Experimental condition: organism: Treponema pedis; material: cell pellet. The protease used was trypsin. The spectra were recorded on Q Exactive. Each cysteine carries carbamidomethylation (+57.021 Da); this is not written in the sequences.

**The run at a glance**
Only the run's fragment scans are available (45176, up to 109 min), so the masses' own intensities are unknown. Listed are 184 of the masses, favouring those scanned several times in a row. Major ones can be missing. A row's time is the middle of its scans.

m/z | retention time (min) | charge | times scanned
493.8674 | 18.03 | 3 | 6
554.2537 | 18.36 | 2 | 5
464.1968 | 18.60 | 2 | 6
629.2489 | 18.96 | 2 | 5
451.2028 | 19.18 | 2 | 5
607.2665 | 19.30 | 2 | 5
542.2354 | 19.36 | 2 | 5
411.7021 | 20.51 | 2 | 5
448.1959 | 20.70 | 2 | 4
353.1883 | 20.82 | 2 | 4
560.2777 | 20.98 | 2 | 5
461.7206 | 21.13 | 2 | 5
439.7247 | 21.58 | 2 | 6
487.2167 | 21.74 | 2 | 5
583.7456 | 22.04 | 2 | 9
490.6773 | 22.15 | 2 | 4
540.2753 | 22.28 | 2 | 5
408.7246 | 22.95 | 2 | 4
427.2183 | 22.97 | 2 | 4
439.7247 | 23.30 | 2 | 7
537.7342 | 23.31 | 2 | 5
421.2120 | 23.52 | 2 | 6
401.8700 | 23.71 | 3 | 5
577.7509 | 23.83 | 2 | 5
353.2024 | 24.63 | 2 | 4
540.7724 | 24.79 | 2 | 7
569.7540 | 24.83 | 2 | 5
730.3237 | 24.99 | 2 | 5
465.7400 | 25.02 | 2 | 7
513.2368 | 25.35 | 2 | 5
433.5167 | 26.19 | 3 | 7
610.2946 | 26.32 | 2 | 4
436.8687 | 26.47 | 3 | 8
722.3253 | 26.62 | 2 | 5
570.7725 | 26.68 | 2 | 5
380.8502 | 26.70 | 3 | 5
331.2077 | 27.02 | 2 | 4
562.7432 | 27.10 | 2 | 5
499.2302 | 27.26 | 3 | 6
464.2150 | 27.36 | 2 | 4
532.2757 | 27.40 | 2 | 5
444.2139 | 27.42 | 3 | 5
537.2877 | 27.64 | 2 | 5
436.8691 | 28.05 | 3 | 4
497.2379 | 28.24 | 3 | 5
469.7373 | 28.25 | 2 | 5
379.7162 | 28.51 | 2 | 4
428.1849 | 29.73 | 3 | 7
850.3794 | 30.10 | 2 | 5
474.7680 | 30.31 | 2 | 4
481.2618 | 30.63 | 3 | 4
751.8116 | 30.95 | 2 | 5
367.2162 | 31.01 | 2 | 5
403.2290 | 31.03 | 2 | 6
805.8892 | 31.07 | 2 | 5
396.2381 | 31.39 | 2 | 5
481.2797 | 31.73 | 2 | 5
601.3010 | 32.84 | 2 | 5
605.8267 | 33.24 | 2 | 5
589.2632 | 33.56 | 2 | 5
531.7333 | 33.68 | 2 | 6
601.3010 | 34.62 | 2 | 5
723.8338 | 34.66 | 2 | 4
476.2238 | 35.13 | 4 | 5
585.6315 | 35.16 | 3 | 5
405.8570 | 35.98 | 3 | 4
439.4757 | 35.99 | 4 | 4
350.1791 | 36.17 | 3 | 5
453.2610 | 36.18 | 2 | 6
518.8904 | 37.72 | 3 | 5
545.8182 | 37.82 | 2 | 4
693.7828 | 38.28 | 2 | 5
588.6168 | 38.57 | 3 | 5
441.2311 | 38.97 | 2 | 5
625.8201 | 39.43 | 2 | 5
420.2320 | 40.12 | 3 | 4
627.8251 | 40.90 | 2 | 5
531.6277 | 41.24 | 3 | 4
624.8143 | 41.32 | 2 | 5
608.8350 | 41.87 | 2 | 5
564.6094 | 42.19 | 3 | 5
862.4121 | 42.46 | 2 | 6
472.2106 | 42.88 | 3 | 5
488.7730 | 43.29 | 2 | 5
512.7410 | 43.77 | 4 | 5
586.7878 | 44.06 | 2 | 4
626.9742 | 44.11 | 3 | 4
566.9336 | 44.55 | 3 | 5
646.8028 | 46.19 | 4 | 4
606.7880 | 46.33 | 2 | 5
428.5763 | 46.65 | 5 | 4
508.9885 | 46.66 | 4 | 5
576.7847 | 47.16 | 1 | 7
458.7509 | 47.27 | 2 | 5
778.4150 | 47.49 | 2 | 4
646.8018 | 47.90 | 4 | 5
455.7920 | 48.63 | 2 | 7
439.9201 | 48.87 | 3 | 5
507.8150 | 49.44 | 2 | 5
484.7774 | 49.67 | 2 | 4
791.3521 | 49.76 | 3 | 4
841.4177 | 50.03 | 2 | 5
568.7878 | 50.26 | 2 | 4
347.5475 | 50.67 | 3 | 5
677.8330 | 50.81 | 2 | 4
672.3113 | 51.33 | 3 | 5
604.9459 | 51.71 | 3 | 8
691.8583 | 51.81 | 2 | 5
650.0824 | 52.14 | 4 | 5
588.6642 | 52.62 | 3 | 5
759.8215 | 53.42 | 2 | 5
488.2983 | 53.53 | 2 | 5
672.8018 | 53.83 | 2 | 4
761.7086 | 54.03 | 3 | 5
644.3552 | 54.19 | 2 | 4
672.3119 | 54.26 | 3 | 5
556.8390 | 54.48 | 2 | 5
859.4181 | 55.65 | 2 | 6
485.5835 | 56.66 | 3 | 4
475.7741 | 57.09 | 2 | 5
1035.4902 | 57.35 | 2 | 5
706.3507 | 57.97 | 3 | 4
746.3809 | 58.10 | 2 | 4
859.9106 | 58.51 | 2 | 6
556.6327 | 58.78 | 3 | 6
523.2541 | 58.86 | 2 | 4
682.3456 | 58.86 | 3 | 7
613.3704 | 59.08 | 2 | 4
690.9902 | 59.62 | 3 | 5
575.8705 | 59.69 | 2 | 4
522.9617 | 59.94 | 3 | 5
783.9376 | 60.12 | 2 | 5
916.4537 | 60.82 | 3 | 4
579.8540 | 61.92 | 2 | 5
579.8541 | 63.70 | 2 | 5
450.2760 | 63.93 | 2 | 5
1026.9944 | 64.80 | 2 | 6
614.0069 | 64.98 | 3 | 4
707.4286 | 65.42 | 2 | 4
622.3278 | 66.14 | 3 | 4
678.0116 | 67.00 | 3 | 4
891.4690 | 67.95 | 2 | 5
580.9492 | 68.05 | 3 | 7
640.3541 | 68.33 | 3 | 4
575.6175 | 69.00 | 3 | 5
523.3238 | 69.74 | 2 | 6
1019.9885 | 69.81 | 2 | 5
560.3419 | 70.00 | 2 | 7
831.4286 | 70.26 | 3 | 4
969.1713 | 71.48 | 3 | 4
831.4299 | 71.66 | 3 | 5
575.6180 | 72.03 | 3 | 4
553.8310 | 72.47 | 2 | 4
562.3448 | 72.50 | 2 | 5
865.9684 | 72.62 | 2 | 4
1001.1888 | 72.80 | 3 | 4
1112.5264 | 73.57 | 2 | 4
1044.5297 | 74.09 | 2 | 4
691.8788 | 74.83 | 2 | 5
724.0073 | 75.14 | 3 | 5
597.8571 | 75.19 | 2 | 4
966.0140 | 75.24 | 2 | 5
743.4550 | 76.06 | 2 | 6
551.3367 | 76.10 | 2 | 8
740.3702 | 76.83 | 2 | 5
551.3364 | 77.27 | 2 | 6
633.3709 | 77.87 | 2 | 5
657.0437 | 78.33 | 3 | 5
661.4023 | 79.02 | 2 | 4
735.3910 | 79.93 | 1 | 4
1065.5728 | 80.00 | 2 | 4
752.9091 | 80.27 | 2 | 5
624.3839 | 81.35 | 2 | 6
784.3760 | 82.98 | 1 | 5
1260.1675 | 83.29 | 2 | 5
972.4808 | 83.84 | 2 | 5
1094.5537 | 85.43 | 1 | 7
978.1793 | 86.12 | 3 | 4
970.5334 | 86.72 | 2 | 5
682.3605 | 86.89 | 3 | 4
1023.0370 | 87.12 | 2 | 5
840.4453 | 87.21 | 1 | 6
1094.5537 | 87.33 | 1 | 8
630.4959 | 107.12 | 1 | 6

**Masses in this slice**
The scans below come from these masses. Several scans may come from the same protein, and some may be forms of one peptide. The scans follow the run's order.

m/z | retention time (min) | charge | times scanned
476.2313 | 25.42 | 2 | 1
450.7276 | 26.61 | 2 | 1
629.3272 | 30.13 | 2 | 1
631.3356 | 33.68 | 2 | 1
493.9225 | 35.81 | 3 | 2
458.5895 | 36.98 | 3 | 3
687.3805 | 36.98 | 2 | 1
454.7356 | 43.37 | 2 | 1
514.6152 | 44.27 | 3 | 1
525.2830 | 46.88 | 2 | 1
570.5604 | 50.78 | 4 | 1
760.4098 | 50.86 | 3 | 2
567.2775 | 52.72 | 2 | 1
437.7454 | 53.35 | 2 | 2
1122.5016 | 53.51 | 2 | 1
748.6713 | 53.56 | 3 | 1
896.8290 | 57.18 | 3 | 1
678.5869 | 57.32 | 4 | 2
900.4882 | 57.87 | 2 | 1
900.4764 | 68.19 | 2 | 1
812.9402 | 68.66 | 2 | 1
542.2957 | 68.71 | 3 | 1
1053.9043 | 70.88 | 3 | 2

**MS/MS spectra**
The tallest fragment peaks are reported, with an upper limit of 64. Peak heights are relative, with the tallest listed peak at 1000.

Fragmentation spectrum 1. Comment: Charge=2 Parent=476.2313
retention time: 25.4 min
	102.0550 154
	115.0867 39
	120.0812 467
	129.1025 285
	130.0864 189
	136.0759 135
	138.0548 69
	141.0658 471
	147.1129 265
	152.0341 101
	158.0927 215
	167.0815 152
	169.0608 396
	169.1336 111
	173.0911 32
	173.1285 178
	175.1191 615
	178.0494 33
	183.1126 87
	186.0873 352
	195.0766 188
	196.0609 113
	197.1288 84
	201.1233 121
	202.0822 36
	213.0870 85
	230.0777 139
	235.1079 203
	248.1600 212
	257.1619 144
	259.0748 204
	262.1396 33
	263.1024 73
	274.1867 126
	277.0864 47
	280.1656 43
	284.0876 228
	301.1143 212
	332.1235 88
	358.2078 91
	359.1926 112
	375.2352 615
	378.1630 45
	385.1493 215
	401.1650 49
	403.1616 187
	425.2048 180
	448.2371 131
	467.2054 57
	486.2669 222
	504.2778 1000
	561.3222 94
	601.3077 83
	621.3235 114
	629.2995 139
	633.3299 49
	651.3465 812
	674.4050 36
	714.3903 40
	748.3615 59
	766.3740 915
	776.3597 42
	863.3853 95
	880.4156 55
Assignments:
175.1191 → y1+ +R
274.1867 → y2+ +V
375.2352 → y3+ +T
504.2778 → y4+ +E
651.3465 → y5+ +F
766.3740 → y6+ +D
880.4156 → y7+ +N
186.0873 → b2+ +AN
301.1143 → b3+ +D
257.1619 → y2-NH3+
358.2078 → y3-NH3+
486.2669 → y4-H2O+
633.3299 → y5-H2O+
748.3615 → y6-H2O+
863.3853 → y7-NH3+
169.0608 → b2-NH3+
284.0876 → b3-NH3+
158.0927 → a2+
173.1285 → TV-CO internal
183.1126 → TV-H2O internal
201.1233 → TV internal
202.0822 → ND-CO internal
230.0777 → ND internal
235.1079 → DF-CO internal
263.1024 → DF internal
378.1630 → FET internal
102.0550 → immonium E
120.0812 → immonium F
Suggested sequence: ANDFETVR
Conf.: very strong
Lower-ranked matches: none
From: Acyl carrier protein (acpP, S6A1P2, Treponema pedis)

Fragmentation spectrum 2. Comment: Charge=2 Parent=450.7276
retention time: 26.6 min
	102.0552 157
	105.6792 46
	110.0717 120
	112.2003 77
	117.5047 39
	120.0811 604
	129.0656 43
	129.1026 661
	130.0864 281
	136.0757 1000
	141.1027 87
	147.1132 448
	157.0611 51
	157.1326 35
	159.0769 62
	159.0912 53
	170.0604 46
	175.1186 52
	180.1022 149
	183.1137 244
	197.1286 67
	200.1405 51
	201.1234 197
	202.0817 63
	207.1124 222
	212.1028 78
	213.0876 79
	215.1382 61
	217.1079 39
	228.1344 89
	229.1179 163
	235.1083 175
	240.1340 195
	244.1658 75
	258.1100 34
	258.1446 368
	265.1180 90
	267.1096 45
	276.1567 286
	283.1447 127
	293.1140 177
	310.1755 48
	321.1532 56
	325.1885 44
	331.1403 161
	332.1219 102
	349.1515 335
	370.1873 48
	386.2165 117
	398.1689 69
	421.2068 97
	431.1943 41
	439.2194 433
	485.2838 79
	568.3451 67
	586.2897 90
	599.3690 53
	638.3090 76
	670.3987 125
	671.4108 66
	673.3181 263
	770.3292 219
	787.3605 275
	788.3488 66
Assignments:
147.1132 → y1+ +K
276.1567 → y2+ +E
439.2194 → y3+ +Y
586.2897 → y4+ +F
673.3181 → y5+ +S
787.3605 → y6+ +N
228.1344 → b2+ +IN
129.1026 → y1-H2O+
130.0864 → y1-NH3+
258.1446 → y2-H2O+
421.2068 → y3-H2O+
770.3292 → y6-NH3+
200.1405 → a2+
202.0817 → NS internal
207.1124 → SF-CO internal
235.1083 → SF internal
265.1180 → YE-CO internal
293.1140 → YE internal
331.1403 → NSF-H2O internal
349.1515 → NSF internal
398.1689 → SFY internal
102.0552 → immonium E
120.0811 → immonium F
136.0757 → immonium Y
Suggested sequence: INSFYEK
Conf.: strong
Lower-ranked matches: none
From: Ribonucleoside-diphosphate reductase (nrdA, S6A803, Treponema pedis)

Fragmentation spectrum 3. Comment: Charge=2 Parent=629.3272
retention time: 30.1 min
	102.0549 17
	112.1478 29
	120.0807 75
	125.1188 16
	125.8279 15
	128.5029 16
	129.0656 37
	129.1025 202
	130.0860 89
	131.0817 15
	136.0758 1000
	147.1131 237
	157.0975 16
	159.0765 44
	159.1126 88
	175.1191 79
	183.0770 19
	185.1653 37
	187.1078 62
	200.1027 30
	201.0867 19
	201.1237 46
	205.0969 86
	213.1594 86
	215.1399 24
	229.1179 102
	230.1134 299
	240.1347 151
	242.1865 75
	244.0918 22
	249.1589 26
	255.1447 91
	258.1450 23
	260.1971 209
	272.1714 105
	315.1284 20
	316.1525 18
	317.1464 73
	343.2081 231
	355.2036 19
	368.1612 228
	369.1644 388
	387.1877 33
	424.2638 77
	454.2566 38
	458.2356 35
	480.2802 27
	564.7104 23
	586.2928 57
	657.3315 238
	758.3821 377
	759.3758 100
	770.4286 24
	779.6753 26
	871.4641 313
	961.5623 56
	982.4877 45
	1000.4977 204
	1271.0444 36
Assignments:
175.1191 → y1+ +R
272.1714 → y2+ +P
343.2081 → y3+ +A
458.2356 → y4+ +D
586.2928 → y5+ +Q
657.3315 → y6+ +A
758.3821 → y7+ +T
871.4641 → y8+ +L
1000.4977 → y9+ +E
159.0765 → b2+ +AS
258.1450 → b3+ +V
387.1877 → b4+ +E
255.1447 → y2-NH3+
982.4877 → y9-H2O+
240.1347 → b3-H2O+
131.0817 → a2+
315.1284 → AQD internal
316.1525 → SVE internal
102.0549 → immonium E
Suggested sequence: ASVELTAQDAPR
Conf.: very strong
Lower-ranked matches: none
From: Ribonucleoside-diphosphate reductase (nrdA, S6A803, Treponema pedis)

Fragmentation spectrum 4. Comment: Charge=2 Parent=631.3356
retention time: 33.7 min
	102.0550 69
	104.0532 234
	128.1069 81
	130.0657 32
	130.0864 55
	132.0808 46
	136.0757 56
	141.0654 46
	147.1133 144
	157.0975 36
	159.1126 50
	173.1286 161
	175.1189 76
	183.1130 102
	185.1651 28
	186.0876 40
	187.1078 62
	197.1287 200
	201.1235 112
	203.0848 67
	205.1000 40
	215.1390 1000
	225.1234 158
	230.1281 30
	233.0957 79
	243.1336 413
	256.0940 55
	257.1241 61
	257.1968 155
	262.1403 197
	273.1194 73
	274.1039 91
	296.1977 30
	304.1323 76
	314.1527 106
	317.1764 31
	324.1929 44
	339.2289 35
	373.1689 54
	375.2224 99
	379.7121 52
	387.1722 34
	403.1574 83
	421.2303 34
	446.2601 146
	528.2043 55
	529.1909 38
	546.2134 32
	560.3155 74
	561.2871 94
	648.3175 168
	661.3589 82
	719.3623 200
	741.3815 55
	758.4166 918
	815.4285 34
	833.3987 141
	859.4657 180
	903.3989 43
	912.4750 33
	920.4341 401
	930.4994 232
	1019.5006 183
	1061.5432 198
Assignments:
175.1189 → y1+ +R
560.3155 → y5+
661.3589 → y6+ +T
758.4166 → y7+ +P
379.7121 → y7++
859.4657 → y8+ +T
930.4994 → y9+ +A
1061.5432 → y10+ +M
201.1235 → b2+ +VT
815.4285 → b8+
421.2303 → y8-H2O++
183.1130 → b2-H2O+
314.1527 → b3-H2O+
173.1286 → a2+
273.1194 → SNA internal
304.1323 → TMA internal
104.0532 → immonium M
Suggested sequence: VTMATPTLSNAR
Conf.: moderate
Lower-ranked matches: VTMATPTISNAR [very weak]
From: Ribonucleoside-diphosphate reductase (nrdA, S6A803, Treponema pedis)
Likely also present: ELVSNASDALDK [z=2] - y1+ 147.1133, b2+ 243.1336, y2+ 262.1403, y3+ 375.2224, y4+ 446.2601, y5+ 561.2871, y6+ 648.3175, y7+ 719.3623, y8+ 833.3987, y9+ 920.4341, y10+ 1019.5006

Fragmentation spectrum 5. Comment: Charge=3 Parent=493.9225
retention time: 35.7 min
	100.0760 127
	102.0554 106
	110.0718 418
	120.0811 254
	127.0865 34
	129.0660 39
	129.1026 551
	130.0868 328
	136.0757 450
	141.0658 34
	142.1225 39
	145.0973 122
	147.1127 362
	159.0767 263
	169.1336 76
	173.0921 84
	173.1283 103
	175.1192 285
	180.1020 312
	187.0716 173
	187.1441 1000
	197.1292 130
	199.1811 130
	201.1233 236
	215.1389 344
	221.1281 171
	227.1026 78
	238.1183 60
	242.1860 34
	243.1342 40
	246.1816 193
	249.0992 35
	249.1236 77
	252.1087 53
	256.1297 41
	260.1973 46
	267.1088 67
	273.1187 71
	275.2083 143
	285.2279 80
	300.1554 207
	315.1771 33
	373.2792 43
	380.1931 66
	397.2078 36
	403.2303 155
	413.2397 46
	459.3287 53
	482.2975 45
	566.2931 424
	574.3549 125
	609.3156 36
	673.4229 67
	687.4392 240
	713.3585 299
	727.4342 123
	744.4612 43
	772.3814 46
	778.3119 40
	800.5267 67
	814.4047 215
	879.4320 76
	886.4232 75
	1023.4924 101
Assignments:
147.1127 → y1+ +K
246.1816 → y2+ +V
609.3156 → y5+ +YAE
772.3814 → y6+ +Y
886.4232 → y7+ +N
1023.4924 → y8+ +H
215.1389 → b2+ +TL
129.1026 → y1-H2O+
130.0868 → y1-NH3+
197.1292 → b2-H2O+
187.1441 → a2+
380.1931 → IEH internal
102.0554 → immonium E
110.0718 → immonium H
136.0757 → immonium Y
Suggested sequence: TLIEHNYYAEVK
Conf.: very strong
Lower-ranked matches: none
From: Ribonucleoside-diphosphate reductase (nrdA, S6A803, Treponema pedis)
Likely also present: DALIDAIKK [z=2] - b2+ 187.0716, y2+ 275.2083, b3+ 300.1554, b4+ 413.2397, y4+ 459.3287, y5+ 574.3549, y6+ 687.4392, y7+ 800.5267

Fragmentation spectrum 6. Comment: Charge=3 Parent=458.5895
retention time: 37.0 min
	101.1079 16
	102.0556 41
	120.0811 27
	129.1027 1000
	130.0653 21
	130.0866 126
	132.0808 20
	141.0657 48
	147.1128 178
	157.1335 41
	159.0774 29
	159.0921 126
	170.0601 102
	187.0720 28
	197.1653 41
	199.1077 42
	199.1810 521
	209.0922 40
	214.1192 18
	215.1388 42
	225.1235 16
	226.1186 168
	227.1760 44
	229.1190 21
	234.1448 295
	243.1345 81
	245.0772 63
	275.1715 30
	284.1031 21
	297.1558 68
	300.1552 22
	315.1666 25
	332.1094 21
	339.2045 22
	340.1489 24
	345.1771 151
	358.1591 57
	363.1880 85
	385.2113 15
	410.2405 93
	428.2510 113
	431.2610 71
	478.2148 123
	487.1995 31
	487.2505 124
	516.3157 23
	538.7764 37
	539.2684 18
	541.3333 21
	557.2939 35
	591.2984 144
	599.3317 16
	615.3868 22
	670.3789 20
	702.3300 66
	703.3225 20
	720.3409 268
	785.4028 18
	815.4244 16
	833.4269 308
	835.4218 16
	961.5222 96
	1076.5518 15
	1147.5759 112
Assignments:
147.1128 → y1+ +K
234.1448 → y2+ +S
363.1880 → y3+ +E
478.2148 → y4+ +D
591.2984 → y5+ +I
720.3409 → y6+ +E
833.4269 → y7+ +L
961.5222 → y8+ +K
1076.5518 → y9+ +D
538.7764 → y9++
1147.5759 → y10+ +A
227.1760 → b2+ +LI
541.3333 → b5+ +ADK
129.1027 → y1-H2O+
130.0866 → y1-NH3+
345.1771 → y3-H2O+
702.3300 → y6-H2O+
703.3225 → y6-NH3+
199.1810 → a2+
159.0774 → AD-CO internal
187.0720 → AD internal
215.1388 → LE-CO internal
225.1235 → LE-H2O internal
229.1190 → ID internal
243.1345 → LE internal
245.0772 → DE internal
300.1552 → IAD internal
315.1666 → ADK internal
332.1094 → DES internal
340.1489 → EID-H2O internal
358.1591 → EID internal
428.2510 → IADK internal
101.1079 → immonium K
102.0556 → immonium E
Suggested sequence: LIADKLEIDESK
Conf.: very strong
Lower-ranked matches: none
From: Acyl carrier protein (acpP, S6A1P2, Treponema pedis)

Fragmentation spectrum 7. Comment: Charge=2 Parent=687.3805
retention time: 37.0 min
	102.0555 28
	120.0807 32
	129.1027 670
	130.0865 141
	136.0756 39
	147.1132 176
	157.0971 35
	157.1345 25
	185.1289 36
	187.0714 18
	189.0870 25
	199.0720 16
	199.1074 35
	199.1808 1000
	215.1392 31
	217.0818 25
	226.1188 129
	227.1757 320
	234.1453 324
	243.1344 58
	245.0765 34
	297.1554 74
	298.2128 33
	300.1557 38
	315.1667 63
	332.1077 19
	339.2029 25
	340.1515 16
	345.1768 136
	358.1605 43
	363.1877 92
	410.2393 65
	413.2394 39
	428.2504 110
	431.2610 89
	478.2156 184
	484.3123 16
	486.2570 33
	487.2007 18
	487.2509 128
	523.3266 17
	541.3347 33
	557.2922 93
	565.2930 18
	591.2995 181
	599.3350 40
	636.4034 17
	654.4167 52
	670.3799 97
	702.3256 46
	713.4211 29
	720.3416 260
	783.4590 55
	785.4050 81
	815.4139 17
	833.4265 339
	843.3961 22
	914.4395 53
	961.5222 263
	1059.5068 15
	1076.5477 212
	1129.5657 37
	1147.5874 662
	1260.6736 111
The same neutral mass as scan 6, at another charge and at about the same time. Recurring here: scan 6's y3+, y4+, y5+, y6+, y7+, y8+, y9+ and y10+.
Assignments:
147.1132 → y1+ +K
234.1453 → y2+ +S
363.1877 → y3+ +E
478.2156 → y4+ +D
591.2995 → y5+ +I
720.3416 → y6+ +E
833.4265 → y7+ +L
961.5222 → y8+ +K
1076.5477 → y9+ +D
1147.5874 → y10+ +A
1260.6736 → y11+ +I
227.1757 → b2+ +LI
298.2128 → b3+ +A
413.2394 → b4+ +D
541.3347 → b5+ +K
654.4167 → b6+ +L
783.4590 → b7+ +E
129.1027 → y1-H2O+
130.0865 → y1-NH3+
345.1768 → y3-H2O+
702.3256 → y6-H2O+
815.4139 → y7-H2O+
1129.5657 → y10-H2O+
565.2930 → y10-H2O++
523.3266 → b5-H2O+
636.4034 → b6-H2O+
199.1808 → a2+
157.1345 → IA-CO internal
185.1289 → IA internal
187.0714 → AD internal
189.0870 → ES-CO internal
199.0720 → ES-H2O internal
215.1392 → LE-CO internal
217.0818 → ES internal
243.1344 → LE internal
245.0765 → DE internal
300.1557 → IAD internal
315.1667 → ADK internal
332.1077 → DES internal
340.1515 → EID-H2O internal
358.1605 → EID internal
428.2504 → IADK internal
484.3123 → KLEI internal
486.2570 → DKLE internal
487.2007 → EIDE internal
102.0555 → immonium E
Suggested sequence: LIADKLEIDESK
Conf.: very strong
Lower-ranked matches: none
From: Acyl carrier protein (acpP, S6A1P2, Treponema pedis)

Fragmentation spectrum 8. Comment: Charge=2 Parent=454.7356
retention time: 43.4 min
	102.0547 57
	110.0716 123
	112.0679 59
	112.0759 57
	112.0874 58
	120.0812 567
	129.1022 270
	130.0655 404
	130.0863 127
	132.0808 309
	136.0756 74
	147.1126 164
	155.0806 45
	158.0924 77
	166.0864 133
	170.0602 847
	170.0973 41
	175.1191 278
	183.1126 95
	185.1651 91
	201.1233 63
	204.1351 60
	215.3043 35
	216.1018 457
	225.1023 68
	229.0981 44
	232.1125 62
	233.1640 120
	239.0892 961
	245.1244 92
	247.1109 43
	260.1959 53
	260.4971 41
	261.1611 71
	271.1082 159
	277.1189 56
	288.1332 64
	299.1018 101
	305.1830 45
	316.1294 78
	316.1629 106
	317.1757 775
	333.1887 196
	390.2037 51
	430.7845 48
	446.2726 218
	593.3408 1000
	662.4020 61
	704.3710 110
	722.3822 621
Assignments:
175.1191 → y1+ +R
333.1887 → y3+ +AS
446.2726 → y4+ +I
593.3408 → y5+ +F
722.3822 → y6+ +E
316.1294 → b2+ +WE
158.0924 → y1-NH3+
245.1244 → y2-NH3+
316.1629 → y3-NH3+
704.3710 → y6-H2O+
288.1332 → a2+
390.2037 → EFI internal
102.0547 → immonium E
112.0874 → immonium R-NH3
120.0812 → immonium F
Suggested sequence: WEFIASR
Conf.: very strong
Lower-ranked matches: none
From: Ribonucleoside-diphosphate reductase (nrdA, S6A803, Treponema pedis)

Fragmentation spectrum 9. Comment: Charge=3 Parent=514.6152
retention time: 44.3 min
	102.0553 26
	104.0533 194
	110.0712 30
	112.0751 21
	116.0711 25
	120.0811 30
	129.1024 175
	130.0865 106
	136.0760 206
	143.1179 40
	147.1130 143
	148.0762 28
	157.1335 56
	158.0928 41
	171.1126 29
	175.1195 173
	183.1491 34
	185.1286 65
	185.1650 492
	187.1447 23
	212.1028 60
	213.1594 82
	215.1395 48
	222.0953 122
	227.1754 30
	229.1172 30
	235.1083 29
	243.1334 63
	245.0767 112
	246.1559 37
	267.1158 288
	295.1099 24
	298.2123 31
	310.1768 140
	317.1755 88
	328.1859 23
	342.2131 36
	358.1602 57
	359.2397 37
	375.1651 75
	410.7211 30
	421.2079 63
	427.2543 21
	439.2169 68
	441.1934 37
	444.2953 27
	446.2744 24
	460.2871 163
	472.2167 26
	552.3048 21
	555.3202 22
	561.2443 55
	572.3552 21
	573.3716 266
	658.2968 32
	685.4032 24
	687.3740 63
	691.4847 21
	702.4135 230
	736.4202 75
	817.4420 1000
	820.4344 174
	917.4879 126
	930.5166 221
Assignments:
175.1195 → y1+ +R
444.2953 → y4+ +LGV
572.3552 → y5+ +Q
687.3740 → y6+ +D
185.1286 → b2+ +LA
158.0928 → y1-NH3+
555.3202 → y5-NH3+
157.1335 → a2+
Suggested sequence: LANDTAVAVDQLGVR
Conf.: strong
Lower-ranked matches: none
From: Ribonucleoside-diphosphate reductase (nrdA, S6A803, Treponema pedis)
Likely also present: VLDELTLAR [z=2] - b2+ 213.1594, y2+ 246.1559, b3+ 328.1859, y3+ 359.2397, y4+ 460.2871, y5+ 573.3716, y6+ 702.4135, y7+ 817.4420

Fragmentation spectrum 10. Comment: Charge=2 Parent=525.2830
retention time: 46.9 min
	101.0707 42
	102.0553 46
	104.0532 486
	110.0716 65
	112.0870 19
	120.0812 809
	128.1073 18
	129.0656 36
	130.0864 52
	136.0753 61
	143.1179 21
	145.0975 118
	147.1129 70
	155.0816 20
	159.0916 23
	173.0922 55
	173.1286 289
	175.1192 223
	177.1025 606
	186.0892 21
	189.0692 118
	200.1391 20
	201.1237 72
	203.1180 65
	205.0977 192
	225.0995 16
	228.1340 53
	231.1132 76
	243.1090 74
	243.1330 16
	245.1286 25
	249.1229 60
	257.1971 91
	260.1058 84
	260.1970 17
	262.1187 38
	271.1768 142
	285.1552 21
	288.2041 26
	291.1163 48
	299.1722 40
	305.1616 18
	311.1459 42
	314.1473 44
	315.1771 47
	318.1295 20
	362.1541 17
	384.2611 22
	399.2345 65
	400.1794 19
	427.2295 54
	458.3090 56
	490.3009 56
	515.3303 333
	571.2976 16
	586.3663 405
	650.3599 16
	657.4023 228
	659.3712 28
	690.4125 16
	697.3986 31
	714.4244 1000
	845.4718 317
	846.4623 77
Assignments:
175.1192 → y1+ +R
288.2041 → y2+ +I
458.3090 → y4+ +GI
515.3303 → y5+ +G
586.3663 → y6+ +A
657.4023 → y7+ +A
714.4244 → y8+ +G
845.4718 → y9+ +M
205.0977 → b2+ +GF
271.1768 → y2-NH3+
384.2611 → y3-NH3+
697.3986 → y8-NH3+
318.1295 → b3-H2O+
177.1025 → a2+
101.0707 → GA-CO internal
129.0656 → GA internal
186.0892 → AGG internal
189.0692 → MG internal
228.1340 → GGI internal
260.1058 → MGA internal
299.1722 → AGGI internal
104.0532 → immonium M
112.0870 → immonium R-NH3
120.0812 → immonium F
Suggested sequence: GFMGAAGGIIR
Conf.: very strong
Lower-ranked matches: none
From: Ribonucleoside-diphosphate reductase (nrdA, S6A803, Treponema pedis)

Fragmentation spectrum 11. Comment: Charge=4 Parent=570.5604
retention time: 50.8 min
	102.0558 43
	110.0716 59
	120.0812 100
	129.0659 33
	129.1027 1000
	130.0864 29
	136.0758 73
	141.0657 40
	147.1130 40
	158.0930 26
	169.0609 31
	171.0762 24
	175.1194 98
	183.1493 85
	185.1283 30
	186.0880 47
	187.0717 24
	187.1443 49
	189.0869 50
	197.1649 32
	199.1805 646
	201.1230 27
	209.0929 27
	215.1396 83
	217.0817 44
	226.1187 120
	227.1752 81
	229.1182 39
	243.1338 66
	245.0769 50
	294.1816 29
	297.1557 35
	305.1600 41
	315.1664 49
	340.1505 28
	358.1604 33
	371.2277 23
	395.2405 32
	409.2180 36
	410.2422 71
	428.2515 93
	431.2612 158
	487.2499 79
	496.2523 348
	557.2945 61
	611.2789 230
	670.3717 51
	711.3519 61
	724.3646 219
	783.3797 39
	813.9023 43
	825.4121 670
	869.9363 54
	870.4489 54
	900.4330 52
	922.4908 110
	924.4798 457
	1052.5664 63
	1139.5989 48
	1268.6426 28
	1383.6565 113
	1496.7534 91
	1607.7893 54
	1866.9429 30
Compared with scan 6, this peptide measures about 905.47 Da heavier. Shared peaks include scan 6's b2+. Shifted by that mass: scan 6's y1+ to 1052.5664 (y9+ here), y2+ to 1139.5989 (y10+ here), y3+ to 1268.6426 (y11+ here), y4+ to 1383.6565 (y12+ here), y5+ to 1496.7534 (y13+ here).
Assignments:
175.1194 → y1+ +R
409.2180 → y3+ +SF
496.2523 → y4+ +S
611.2789 → y5+ +D
724.3646 → y6+ +L
825.4121 → y7+ +T
924.4798 → y8+ +V
1052.5664 → y9+ +K
1139.5989 → y10+ +S
1268.6426 → y11+ +E
1383.6565 → y12+ +D
1496.7534 → y13+ +I
869.9363 → y15++ +LE
227.1752 → b2+ +LI
158.0930 → y1-NH3+
305.1600 → y2-NH3+
1607.7893 → y14-H2O+
199.1805 → a2+
185.1283 → IA internal
187.0717 → AD internal
187.1443 → TL-CO internal
189.0869 → ES-CO internal
201.1230 → VT internal
215.1396 → TL internal
217.0817 → ES internal
229.1182 → ID internal
243.1338 → LE internal
245.0769 → DE internal
315.1664 → ADK internal
340.1505 → EID-H2O internal
358.1604 → EID internal
371.2277 → KLE internal
428.2515 → IADK internal
102.0558 → immonium E
120.0812 → immonium F
Suggested sequence: LIADKLEIDESKVTLDSSFR
Conf.: very strong
Lower-ranked matches: none
From: Acyl carrier protein (acpP, S6A1P2, Treponema pedis)

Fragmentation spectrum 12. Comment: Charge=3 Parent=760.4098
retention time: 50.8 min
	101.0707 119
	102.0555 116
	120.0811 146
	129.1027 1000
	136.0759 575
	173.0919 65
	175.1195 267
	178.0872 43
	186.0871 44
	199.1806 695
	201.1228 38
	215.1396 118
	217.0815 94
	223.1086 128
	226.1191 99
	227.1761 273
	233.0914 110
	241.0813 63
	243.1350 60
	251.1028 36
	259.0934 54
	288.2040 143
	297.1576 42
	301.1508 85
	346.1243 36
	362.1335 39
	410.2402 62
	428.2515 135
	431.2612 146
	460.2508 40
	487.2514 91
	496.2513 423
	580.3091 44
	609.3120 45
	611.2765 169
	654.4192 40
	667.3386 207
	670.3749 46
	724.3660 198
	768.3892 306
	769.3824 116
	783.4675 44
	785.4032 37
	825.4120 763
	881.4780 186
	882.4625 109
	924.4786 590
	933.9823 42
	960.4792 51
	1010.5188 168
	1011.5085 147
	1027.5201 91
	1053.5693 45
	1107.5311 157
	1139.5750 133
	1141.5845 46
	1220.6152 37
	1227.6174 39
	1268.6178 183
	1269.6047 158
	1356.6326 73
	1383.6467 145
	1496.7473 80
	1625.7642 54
Same neutral mass as scan 11, in a different charge state and at about the same time. The peaks in common include scan 11's b2+, y1+, y4+, y5+, y6+, y7+, y8+ and y13+.
Assignments:
175.1195 → y1+ +R
496.2513 → y4+ +SSF
611.2765 → y5+ +D
724.3660 → y6+ +L
825.4120 → y7+ +T
924.4786 → y8+ +V
1496.7473 → y13+
227.1761 → b2+ +LI
654.4192 → b6+
783.4675 → b7+ +E
199.1806 → a2+
428.2515 → IADK internal
102.0555 → immonium E
120.0811 → immonium F
Suggested sequence: LIADKLEIDESKVTLDSSFR
Conf.: very strong
Lower-ranked matches: none
From: Acyl carrier protein (acpP, S6A1P2, Treponema pedis)
Likely also present: YSEEELTSYLER [z=2] - b2+ 251.1028, y4+ 580.3091, y5+ 667.3386, y6+ 768.3892, y7+ 881.4780, y8+ 1010.5188

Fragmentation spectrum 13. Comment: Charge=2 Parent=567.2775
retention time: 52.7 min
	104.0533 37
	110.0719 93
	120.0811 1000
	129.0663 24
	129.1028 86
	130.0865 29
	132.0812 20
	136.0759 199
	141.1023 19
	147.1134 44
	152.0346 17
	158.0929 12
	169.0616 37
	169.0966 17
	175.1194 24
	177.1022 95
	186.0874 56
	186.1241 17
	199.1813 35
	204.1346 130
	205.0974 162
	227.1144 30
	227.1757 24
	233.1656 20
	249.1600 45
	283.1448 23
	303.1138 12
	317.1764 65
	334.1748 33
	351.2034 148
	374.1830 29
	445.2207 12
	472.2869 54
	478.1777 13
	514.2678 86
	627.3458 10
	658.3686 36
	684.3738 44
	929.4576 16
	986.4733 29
Assignments:
147.1134 → y1+ +K
204.1346 → y2+ +G
351.2034 → y3+ +F
514.2678 → y4+ +Y
627.3458 → y5+ +L
684.3738 → y6+ +G
929.4576 → y9+ +GGM
986.4733 → y10+ +G
205.0974 → b2+ +FG
129.1028 → y1-H2O+
130.0865 → y1-NH3+
186.1241 → y2-H2O+
334.1748 → y3-NH3+
177.1022 → a2+
303.1138 → GGGM internal
104.0533 → immonium M
120.0811 → immonium F
136.0759 → immonium Y
Suggested sequence: FGGGMGLYFGK
Conf.: very strong
Lower-ranked matches: none
From: Ribonucleoside-diphosphate reductase (nrdA, S6A803, Treponema pedis)

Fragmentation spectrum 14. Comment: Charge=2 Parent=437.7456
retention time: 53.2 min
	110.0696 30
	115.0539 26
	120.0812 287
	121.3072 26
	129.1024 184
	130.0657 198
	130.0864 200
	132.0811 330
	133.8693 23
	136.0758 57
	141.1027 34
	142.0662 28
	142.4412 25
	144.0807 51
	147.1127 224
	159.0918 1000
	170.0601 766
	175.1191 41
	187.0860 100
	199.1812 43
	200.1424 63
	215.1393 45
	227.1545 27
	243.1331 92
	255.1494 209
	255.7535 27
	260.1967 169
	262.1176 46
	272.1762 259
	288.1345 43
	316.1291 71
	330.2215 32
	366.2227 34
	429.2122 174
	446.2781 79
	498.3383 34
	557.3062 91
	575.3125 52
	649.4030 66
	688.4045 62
Assignments:
175.1191 → y1+ +R
446.2781 → y4+ +IAS
688.4045 → y6+ +EL
316.1291 → b2+ +WE
429.2122 → b3+ +L
288.1345 → a2+
159.0918 → immonium W
Suggested sequence: WELIASR
Conf.: strong
Lower-ranked matches: none
From: a variant or close relative of Ribonucleoside-diphosphate reductase (nrdA, S6A803, Treponema pedis)

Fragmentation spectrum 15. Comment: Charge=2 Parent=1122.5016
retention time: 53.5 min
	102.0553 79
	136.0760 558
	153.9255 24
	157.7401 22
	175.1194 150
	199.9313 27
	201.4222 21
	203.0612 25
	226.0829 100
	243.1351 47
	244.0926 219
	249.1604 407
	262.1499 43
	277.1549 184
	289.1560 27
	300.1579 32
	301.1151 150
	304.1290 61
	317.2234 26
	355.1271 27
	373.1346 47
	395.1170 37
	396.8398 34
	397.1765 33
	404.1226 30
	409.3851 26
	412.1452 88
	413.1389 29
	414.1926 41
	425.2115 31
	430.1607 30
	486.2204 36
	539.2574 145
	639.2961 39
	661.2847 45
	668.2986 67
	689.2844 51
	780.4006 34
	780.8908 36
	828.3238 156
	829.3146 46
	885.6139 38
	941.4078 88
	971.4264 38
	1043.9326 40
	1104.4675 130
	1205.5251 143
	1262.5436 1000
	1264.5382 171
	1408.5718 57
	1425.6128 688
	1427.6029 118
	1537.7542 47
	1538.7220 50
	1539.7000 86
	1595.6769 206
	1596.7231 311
Assignments:
175.1194 → y1+ +R
262.1499 → y2+ +S
425.2115 → y3+ +Y
539.2574 → y4+ +N
668.2986 → y5+ +E
828.3238 → y6+ +C
941.4078 → y7+ +I
1104.4675 → y8+ +Y
1205.5251 → y9+ +T
1262.5436 → y10+ +G
1425.6128 → y11+ +Y
1538.7220 → y12+ +L
277.1549 → b2+ +YL
1408.5718 → y11-NH3+
689.2844 → b6-NH3+
249.1604 → a2+
226.0829 → EN-H2O internal
243.1351 → LE internal
244.0926 → EN internal
301.1151 → NEG internal
355.1271 → ENE-H2O internal
373.1346 → ENE internal
404.1226 → CEN internal
486.2204 → LENE internal
102.0553 → immonium E
136.0760 → immonium Y
Suggested sequence: YLENEGLYGTYICENYSR
Conf.: very strong
Lower-ranked matches: none
From: Ribonucleoside-diphosphate reductase (nrdA, S6A803, Treponema pedis)

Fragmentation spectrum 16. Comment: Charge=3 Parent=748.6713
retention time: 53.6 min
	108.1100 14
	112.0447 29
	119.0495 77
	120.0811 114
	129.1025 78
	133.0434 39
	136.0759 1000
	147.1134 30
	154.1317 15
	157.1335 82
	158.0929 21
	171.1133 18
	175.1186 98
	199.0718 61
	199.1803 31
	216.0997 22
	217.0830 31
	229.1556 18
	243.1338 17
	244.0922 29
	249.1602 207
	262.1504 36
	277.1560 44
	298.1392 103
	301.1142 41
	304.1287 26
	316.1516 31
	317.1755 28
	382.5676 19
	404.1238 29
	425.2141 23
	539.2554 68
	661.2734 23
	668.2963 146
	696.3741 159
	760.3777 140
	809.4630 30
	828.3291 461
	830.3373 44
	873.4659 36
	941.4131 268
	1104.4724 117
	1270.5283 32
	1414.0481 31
Same neutral mass as scan 15, at another charge and at about the same time. Recurring here: scan 15's y1+, y2+, y3+, y4+, y5+, y6+, y7+ and y8+.
Assignments:
175.1186 → y1+ +R
262.1504 → y2+ +S
425.2141 → y3+ +Y
539.2554 → y4+ +N
668.2963 → y5+ +E
828.3291 → y6+ +C
941.4131 → y7+ +I
1104.4724 → y8+ +Y
277.1560 → b2+ +YL
158.0929 → y1-NH3+
249.1602 → a2+
171.1133 → GL internal
216.0997 → EN-CO internal
243.1338 → LE internal
244.0922 → EN internal
301.1142 → NEG internal
404.1238 → CEN internal
133.0434 → immonium C(cam)
136.0759 → immonium Y
Suggested sequence: YLENEGLYGTYICENYSR
Conf.: very strong
Lower-ranked matches: none
From: Ribonucleoside-diphosphate reductase (nrdA, S6A803, Treponema pedis)

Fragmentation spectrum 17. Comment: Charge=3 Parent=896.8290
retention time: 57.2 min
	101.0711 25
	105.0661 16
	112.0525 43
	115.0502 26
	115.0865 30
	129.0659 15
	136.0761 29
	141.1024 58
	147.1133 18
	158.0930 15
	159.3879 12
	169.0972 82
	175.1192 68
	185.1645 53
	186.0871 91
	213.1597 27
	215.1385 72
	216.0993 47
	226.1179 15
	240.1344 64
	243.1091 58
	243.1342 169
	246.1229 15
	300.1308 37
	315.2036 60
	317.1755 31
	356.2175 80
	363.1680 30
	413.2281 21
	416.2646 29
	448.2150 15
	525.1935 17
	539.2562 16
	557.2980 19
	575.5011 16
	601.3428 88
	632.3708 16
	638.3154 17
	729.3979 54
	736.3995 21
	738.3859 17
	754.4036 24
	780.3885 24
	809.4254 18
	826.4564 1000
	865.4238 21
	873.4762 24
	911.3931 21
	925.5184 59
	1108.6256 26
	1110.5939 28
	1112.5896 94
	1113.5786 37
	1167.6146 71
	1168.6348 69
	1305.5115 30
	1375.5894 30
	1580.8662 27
Assignments: nothing assigned
Suggested sequence: unassigned

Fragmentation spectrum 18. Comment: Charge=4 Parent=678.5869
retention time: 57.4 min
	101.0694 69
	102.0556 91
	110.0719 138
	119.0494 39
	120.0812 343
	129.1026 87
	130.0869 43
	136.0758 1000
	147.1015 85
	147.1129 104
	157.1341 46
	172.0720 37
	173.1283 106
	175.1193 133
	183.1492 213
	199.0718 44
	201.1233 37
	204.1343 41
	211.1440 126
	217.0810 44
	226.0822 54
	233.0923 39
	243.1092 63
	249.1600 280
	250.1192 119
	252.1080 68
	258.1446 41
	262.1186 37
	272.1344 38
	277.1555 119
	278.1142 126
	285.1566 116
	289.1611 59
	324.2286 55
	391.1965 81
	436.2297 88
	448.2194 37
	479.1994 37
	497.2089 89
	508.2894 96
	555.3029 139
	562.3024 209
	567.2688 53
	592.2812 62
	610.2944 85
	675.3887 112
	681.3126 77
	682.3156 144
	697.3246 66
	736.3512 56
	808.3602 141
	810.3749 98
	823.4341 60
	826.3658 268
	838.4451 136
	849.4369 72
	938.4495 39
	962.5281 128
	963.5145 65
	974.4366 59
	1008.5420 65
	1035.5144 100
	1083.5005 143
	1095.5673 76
Assignments:
175.1193 → y1+ +R
508.2894 → y4+ +GIY
823.4341 → y7+ +SLD
1035.5144 → y9+ +PD
1083.5005 → b9-H2O+
110.0719 → immonium H
120.0812 → immonium F
136.0758 → immonium Y
Suggested sequence: KPYHQLSSCFIDTVPDSLDGIYR
Conf.: weak
Lower-ranked matches: none
From: Ribonucleoside-diphosphate reductase (nrdA, S6A803, Treponema pedis), if the peptide is right
Likely also present: HNGTSISEISGIYLGNIMK [z=3] - y1+ 147.1129, b2+ 252.1080, b5+ 497.2089, y5+ 562.3024, b6+ 610.2944, y6+ 675.3887, b7+ 697.3246, b8+ 826.3658

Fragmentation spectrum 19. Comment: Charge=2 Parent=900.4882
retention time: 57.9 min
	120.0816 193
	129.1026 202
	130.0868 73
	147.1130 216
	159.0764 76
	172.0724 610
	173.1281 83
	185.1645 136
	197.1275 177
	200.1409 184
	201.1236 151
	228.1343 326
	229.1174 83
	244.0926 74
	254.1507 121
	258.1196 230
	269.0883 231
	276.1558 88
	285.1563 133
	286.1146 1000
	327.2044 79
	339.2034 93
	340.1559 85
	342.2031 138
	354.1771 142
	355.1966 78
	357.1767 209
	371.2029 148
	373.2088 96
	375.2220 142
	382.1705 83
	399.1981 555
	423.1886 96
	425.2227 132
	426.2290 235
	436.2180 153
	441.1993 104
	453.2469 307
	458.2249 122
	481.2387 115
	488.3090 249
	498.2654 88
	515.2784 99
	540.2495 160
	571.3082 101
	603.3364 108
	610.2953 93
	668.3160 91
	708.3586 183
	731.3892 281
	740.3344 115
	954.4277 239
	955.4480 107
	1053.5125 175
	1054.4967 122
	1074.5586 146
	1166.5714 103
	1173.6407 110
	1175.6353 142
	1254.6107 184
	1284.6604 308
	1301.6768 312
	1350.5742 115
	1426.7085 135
Assignments:
147.1130 → y1+ +K
276.1558 → y2+ +E
375.2220 → y3+ +V
488.3090 → y4+ +L
603.3364 → y5+ +D
731.3892 → y6+ +Q
1074.5586 → y9+ +ETI
1173.6407 → y10+ +V
1301.6768 → y11+ +Q
172.0724 → b2+ +NG
286.1146 → b3+ +N
399.1981 → b4+ +L
498.2654 → b5+ +V
129.1026 → y1-H2O+
130.0868 → y1-NH3+
1284.6604 → y11-NH3+
269.0883 → b3-NH3+
382.1705 → b4-NH3+
481.2387 → b5-NH3+
708.3586 → b7-NH3+
258.1196 → a3+
371.2029 → a4+
200.1409 → NL-CO internal
201.1236 → VE-CO internal
228.1343 → NL internal
229.1174 → VE internal
244.0926 → QD internal
285.1563 → GNL internal
327.2044 → NLV internal
342.2031 → LVE internal
357.1767 → QVE internal
458.2249 → QVET internal
Suggested sequence: NGNLVQVETIQDLVEK with an M+1 precursor
Conf.: very strong
Lower-ranked matches: none
From: Ribonucleoside-diphosphate reductase (nrdA, S6A803, Treponema pedis)

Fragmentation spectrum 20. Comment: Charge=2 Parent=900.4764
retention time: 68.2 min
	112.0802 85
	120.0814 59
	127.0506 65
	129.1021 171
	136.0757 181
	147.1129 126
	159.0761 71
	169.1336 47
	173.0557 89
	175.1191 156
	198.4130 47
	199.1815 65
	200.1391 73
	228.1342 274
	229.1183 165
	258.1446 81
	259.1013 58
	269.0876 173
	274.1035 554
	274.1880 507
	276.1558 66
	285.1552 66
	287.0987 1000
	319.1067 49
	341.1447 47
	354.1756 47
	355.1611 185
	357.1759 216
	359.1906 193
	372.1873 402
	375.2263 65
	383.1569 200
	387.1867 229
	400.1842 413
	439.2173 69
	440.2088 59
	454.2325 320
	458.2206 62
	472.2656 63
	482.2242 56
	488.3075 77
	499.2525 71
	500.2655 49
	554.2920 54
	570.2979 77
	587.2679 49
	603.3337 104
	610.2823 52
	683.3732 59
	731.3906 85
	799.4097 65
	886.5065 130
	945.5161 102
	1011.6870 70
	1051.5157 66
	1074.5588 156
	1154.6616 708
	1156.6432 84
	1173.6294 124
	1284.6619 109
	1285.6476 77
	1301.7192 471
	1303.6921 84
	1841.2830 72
Assignments:
147.1129 → y1+ +K
276.1558 → y2+ +E
375.2263 → y3+ +V
488.3075 → y4+ +L
603.3337 → y5+ +D
731.3906 → y6+ +Q
945.5161 → y8+ +TI
1074.5588 → y9+ +E
1173.6294 → y10+ +V
1301.7192 → y11+ +Q
173.0557 → b2+ +N[+0.9840]G
287.0987 → b3+ +N
400.1842 → b4+ +L
499.2525 → b5+ +V
129.1021 → y1-H2O+
258.1446 → y2-H2O+
1284.6619 → y11-NH3+
269.0876 → b3-H2O+
383.1569 → b4-NH3+
482.2242 → b5-NH3+
610.2823 → b6-NH3+
259.1013 → a3+
372.1873 → a4+
285.1552 → GNL internal
357.1759 → QVE internal
Suggested sequence: N[+0.9840]GNLVQVETIQDLVEK
Conf.: strong
Lower-ranked matches: NGN[+0.9840]LVQVETIQDLVEK [very weak]
From: Ribonucleoside-diphosphate reductase (nrdA, S6A803, Treponema pedis)

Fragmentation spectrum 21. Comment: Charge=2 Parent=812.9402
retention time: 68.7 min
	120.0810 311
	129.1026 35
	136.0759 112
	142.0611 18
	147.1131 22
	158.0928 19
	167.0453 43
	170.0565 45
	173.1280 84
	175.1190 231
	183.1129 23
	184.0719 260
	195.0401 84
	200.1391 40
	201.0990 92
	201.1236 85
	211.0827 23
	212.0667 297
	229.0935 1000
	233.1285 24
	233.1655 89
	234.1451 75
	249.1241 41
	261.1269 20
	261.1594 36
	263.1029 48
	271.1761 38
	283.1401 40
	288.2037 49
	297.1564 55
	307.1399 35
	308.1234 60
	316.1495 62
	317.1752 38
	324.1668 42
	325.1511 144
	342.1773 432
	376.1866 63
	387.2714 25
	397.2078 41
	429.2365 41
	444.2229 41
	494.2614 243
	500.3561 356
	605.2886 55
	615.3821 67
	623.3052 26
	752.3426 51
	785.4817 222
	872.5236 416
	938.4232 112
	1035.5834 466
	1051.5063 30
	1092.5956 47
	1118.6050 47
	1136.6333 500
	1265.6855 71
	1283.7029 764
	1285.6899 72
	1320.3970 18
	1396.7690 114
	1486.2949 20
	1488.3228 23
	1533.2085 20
Assignments:
175.1190 → y1+ +R
288.2037 → y2+ +L
387.2714 → y3+ +V
500.3561 → y4+ +L
615.3821 → y5+ +D
785.4817 → y7+ +GL
872.5236 → y8+ +S
1035.5834 → y9+ +Y
1136.6333 → y10+ +T
1283.7029 → y11+ +F
229.0935 → b2+ +NN
342.1773 → b3+ +L
158.0928 → y1-NH3+
271.1761 → y2-NH3+
1265.6855 → y11-H2O+
211.0827 → b2-H2O+
212.0667 → b2-NH3+
324.1668 → b3-H2O+
325.1511 → b3-NH3+
201.0990 → a2+
233.1655 → LF-CO internal
249.1241 → FT internal
261.1594 → LF internal
308.1234 → YSG internal
120.0810 → immonium F
136.0759 → immonium Y
Suggested sequence: NNLFTYSGLDLVLR
Conf.: very strong
Lower-ranked matches: none
From: Ribonucleoside-diphosphate reductase (nrdA, S6A803, Treponema pedis)

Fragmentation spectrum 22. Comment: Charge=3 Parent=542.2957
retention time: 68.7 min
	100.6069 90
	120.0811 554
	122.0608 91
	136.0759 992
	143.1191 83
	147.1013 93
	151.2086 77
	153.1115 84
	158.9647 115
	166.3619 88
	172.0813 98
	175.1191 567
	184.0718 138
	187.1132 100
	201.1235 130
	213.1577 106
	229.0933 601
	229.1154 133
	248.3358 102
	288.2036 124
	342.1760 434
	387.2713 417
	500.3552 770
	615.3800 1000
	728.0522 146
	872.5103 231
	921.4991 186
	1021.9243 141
Same neutral mass as scan 21, in a different charge state and at about the same time. Recurring here: scan 21's b2+, b3+, y1+, y2+, y3+, y4+, y5+ and y8+.
Assignments:
175.1191 → y1+ +R
288.2036 → y2+ +L
387.2713 → y3+ +V
500.3552 → y4+ +L
615.3800 → y5+ +D
872.5103 → y8+ +SGL
229.0933 → b2+ +NN
342.1760 → b3+ +L
213.1577 → LV internal
120.0811 → immonium F
136.0759 → immonium Y
Suggested sequence: NNLFTYSGLDLVLR
Conf.: very strong
Lower-ranked matches: none
From: Ribonucleoside-diphosphate reductase (nrdA, S6A803, Treponema pedis)

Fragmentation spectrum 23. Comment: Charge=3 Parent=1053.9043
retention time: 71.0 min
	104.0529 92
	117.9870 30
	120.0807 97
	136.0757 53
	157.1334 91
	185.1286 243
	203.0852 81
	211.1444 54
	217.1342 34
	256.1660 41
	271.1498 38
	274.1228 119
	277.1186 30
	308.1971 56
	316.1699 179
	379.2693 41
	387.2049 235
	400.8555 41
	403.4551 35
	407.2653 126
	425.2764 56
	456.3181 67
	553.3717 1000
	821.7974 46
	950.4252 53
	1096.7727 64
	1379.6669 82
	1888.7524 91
Assignments:
456.3181 → y4+
553.3717 → y5+ +P
185.1286 → b2+ +IA
316.1699 → b3+ +M
387.2049 → b4+ +A
157.1334 → a2+
203.0852 → AM internal
211.1444 → IP internal
274.1228 → AMA internal
277.1186 → FE internal
308.1971 → IPP internal
407.2653 → PPLV internal
104.0529 → immonium M
120.0807 → immonium F
Suggested sequence: IAMAIQSAFESVENSPHNNLNIIIPPLVK
Conf.: weak
Lower-ranked matches: none
From: Ribonucleoside-diphosphate reductase (nrdA, S6A803, Treponema pedis), if the peptide is right

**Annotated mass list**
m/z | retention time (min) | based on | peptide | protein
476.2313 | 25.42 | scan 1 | ANDFETVR | acpP
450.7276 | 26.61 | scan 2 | INSFYEK | nrdA
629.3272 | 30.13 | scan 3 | ASVELTAQDAPR | nrdA
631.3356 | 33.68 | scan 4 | VTMATPTLSNAR (I or L uncertain) | nrdA
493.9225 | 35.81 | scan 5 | TLIEHNYYAEVK | nrdA
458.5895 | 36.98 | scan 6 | LIADKLEIDESK | acpP
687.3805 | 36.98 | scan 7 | LIADKLEIDESK | acpP
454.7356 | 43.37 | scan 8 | WEFIASR | nrdA
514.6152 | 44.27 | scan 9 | LANDTAVAVDQLGVR | nrdA
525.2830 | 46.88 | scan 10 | GFMGAAGGIIR | nrdA
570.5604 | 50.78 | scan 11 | LIADKLEIDESKVTLDSSFR | acpP
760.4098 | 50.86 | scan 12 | LIADKLEIDESKVTLDSSFR | acpP
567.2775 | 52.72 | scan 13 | FGGGMGLYFGK | nrdA
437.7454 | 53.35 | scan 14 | WELIASR | a variant or close relative of nrdA
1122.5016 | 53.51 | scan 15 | YLENEGLYGTYICENYSR | nrdA
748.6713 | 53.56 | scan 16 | YLENEGLYGTYICENYSR | nrdA
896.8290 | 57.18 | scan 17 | unlabelled | -
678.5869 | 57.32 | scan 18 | KPYHQLSSCFIDTVPDSLDGIYR (uncertain) | nrdA, if the peptide is right
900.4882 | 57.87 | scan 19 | NGNLVQVETIQDLVEK with an M+1 precursor | nrdA
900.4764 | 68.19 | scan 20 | N[+0.9840]GNLVQVETIQDLVEK (site uncertain) | nrdA
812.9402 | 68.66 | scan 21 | NNLFTYSGLDLVLR | nrdA
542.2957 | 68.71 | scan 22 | NNLFTYSGLDLVLR | nrdA
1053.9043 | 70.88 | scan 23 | IAMAIQSAFESVENSPHNNLNIIIPPLVK (uncertain) | nrdA, if the peptide is right

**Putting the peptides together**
- Scans 1, 6, 7, 11 and 12: 3 peptides of Acyl carrier protein (acpP, S6A1P2, Treponema pedis). These scans cover residues 11-30 and 60-67 of its 78 residues.
- Scans 2, 3, 4, 5, 8, 9, 10, 13, 14, 15, 16, 19, 20, 21 and 22: 12 peptides of Ribonucleoside-diphosphate reductase (nrdA, S6A803, Treponema pedis) or of its close relatives. Scans 18 and 23 may belong here too.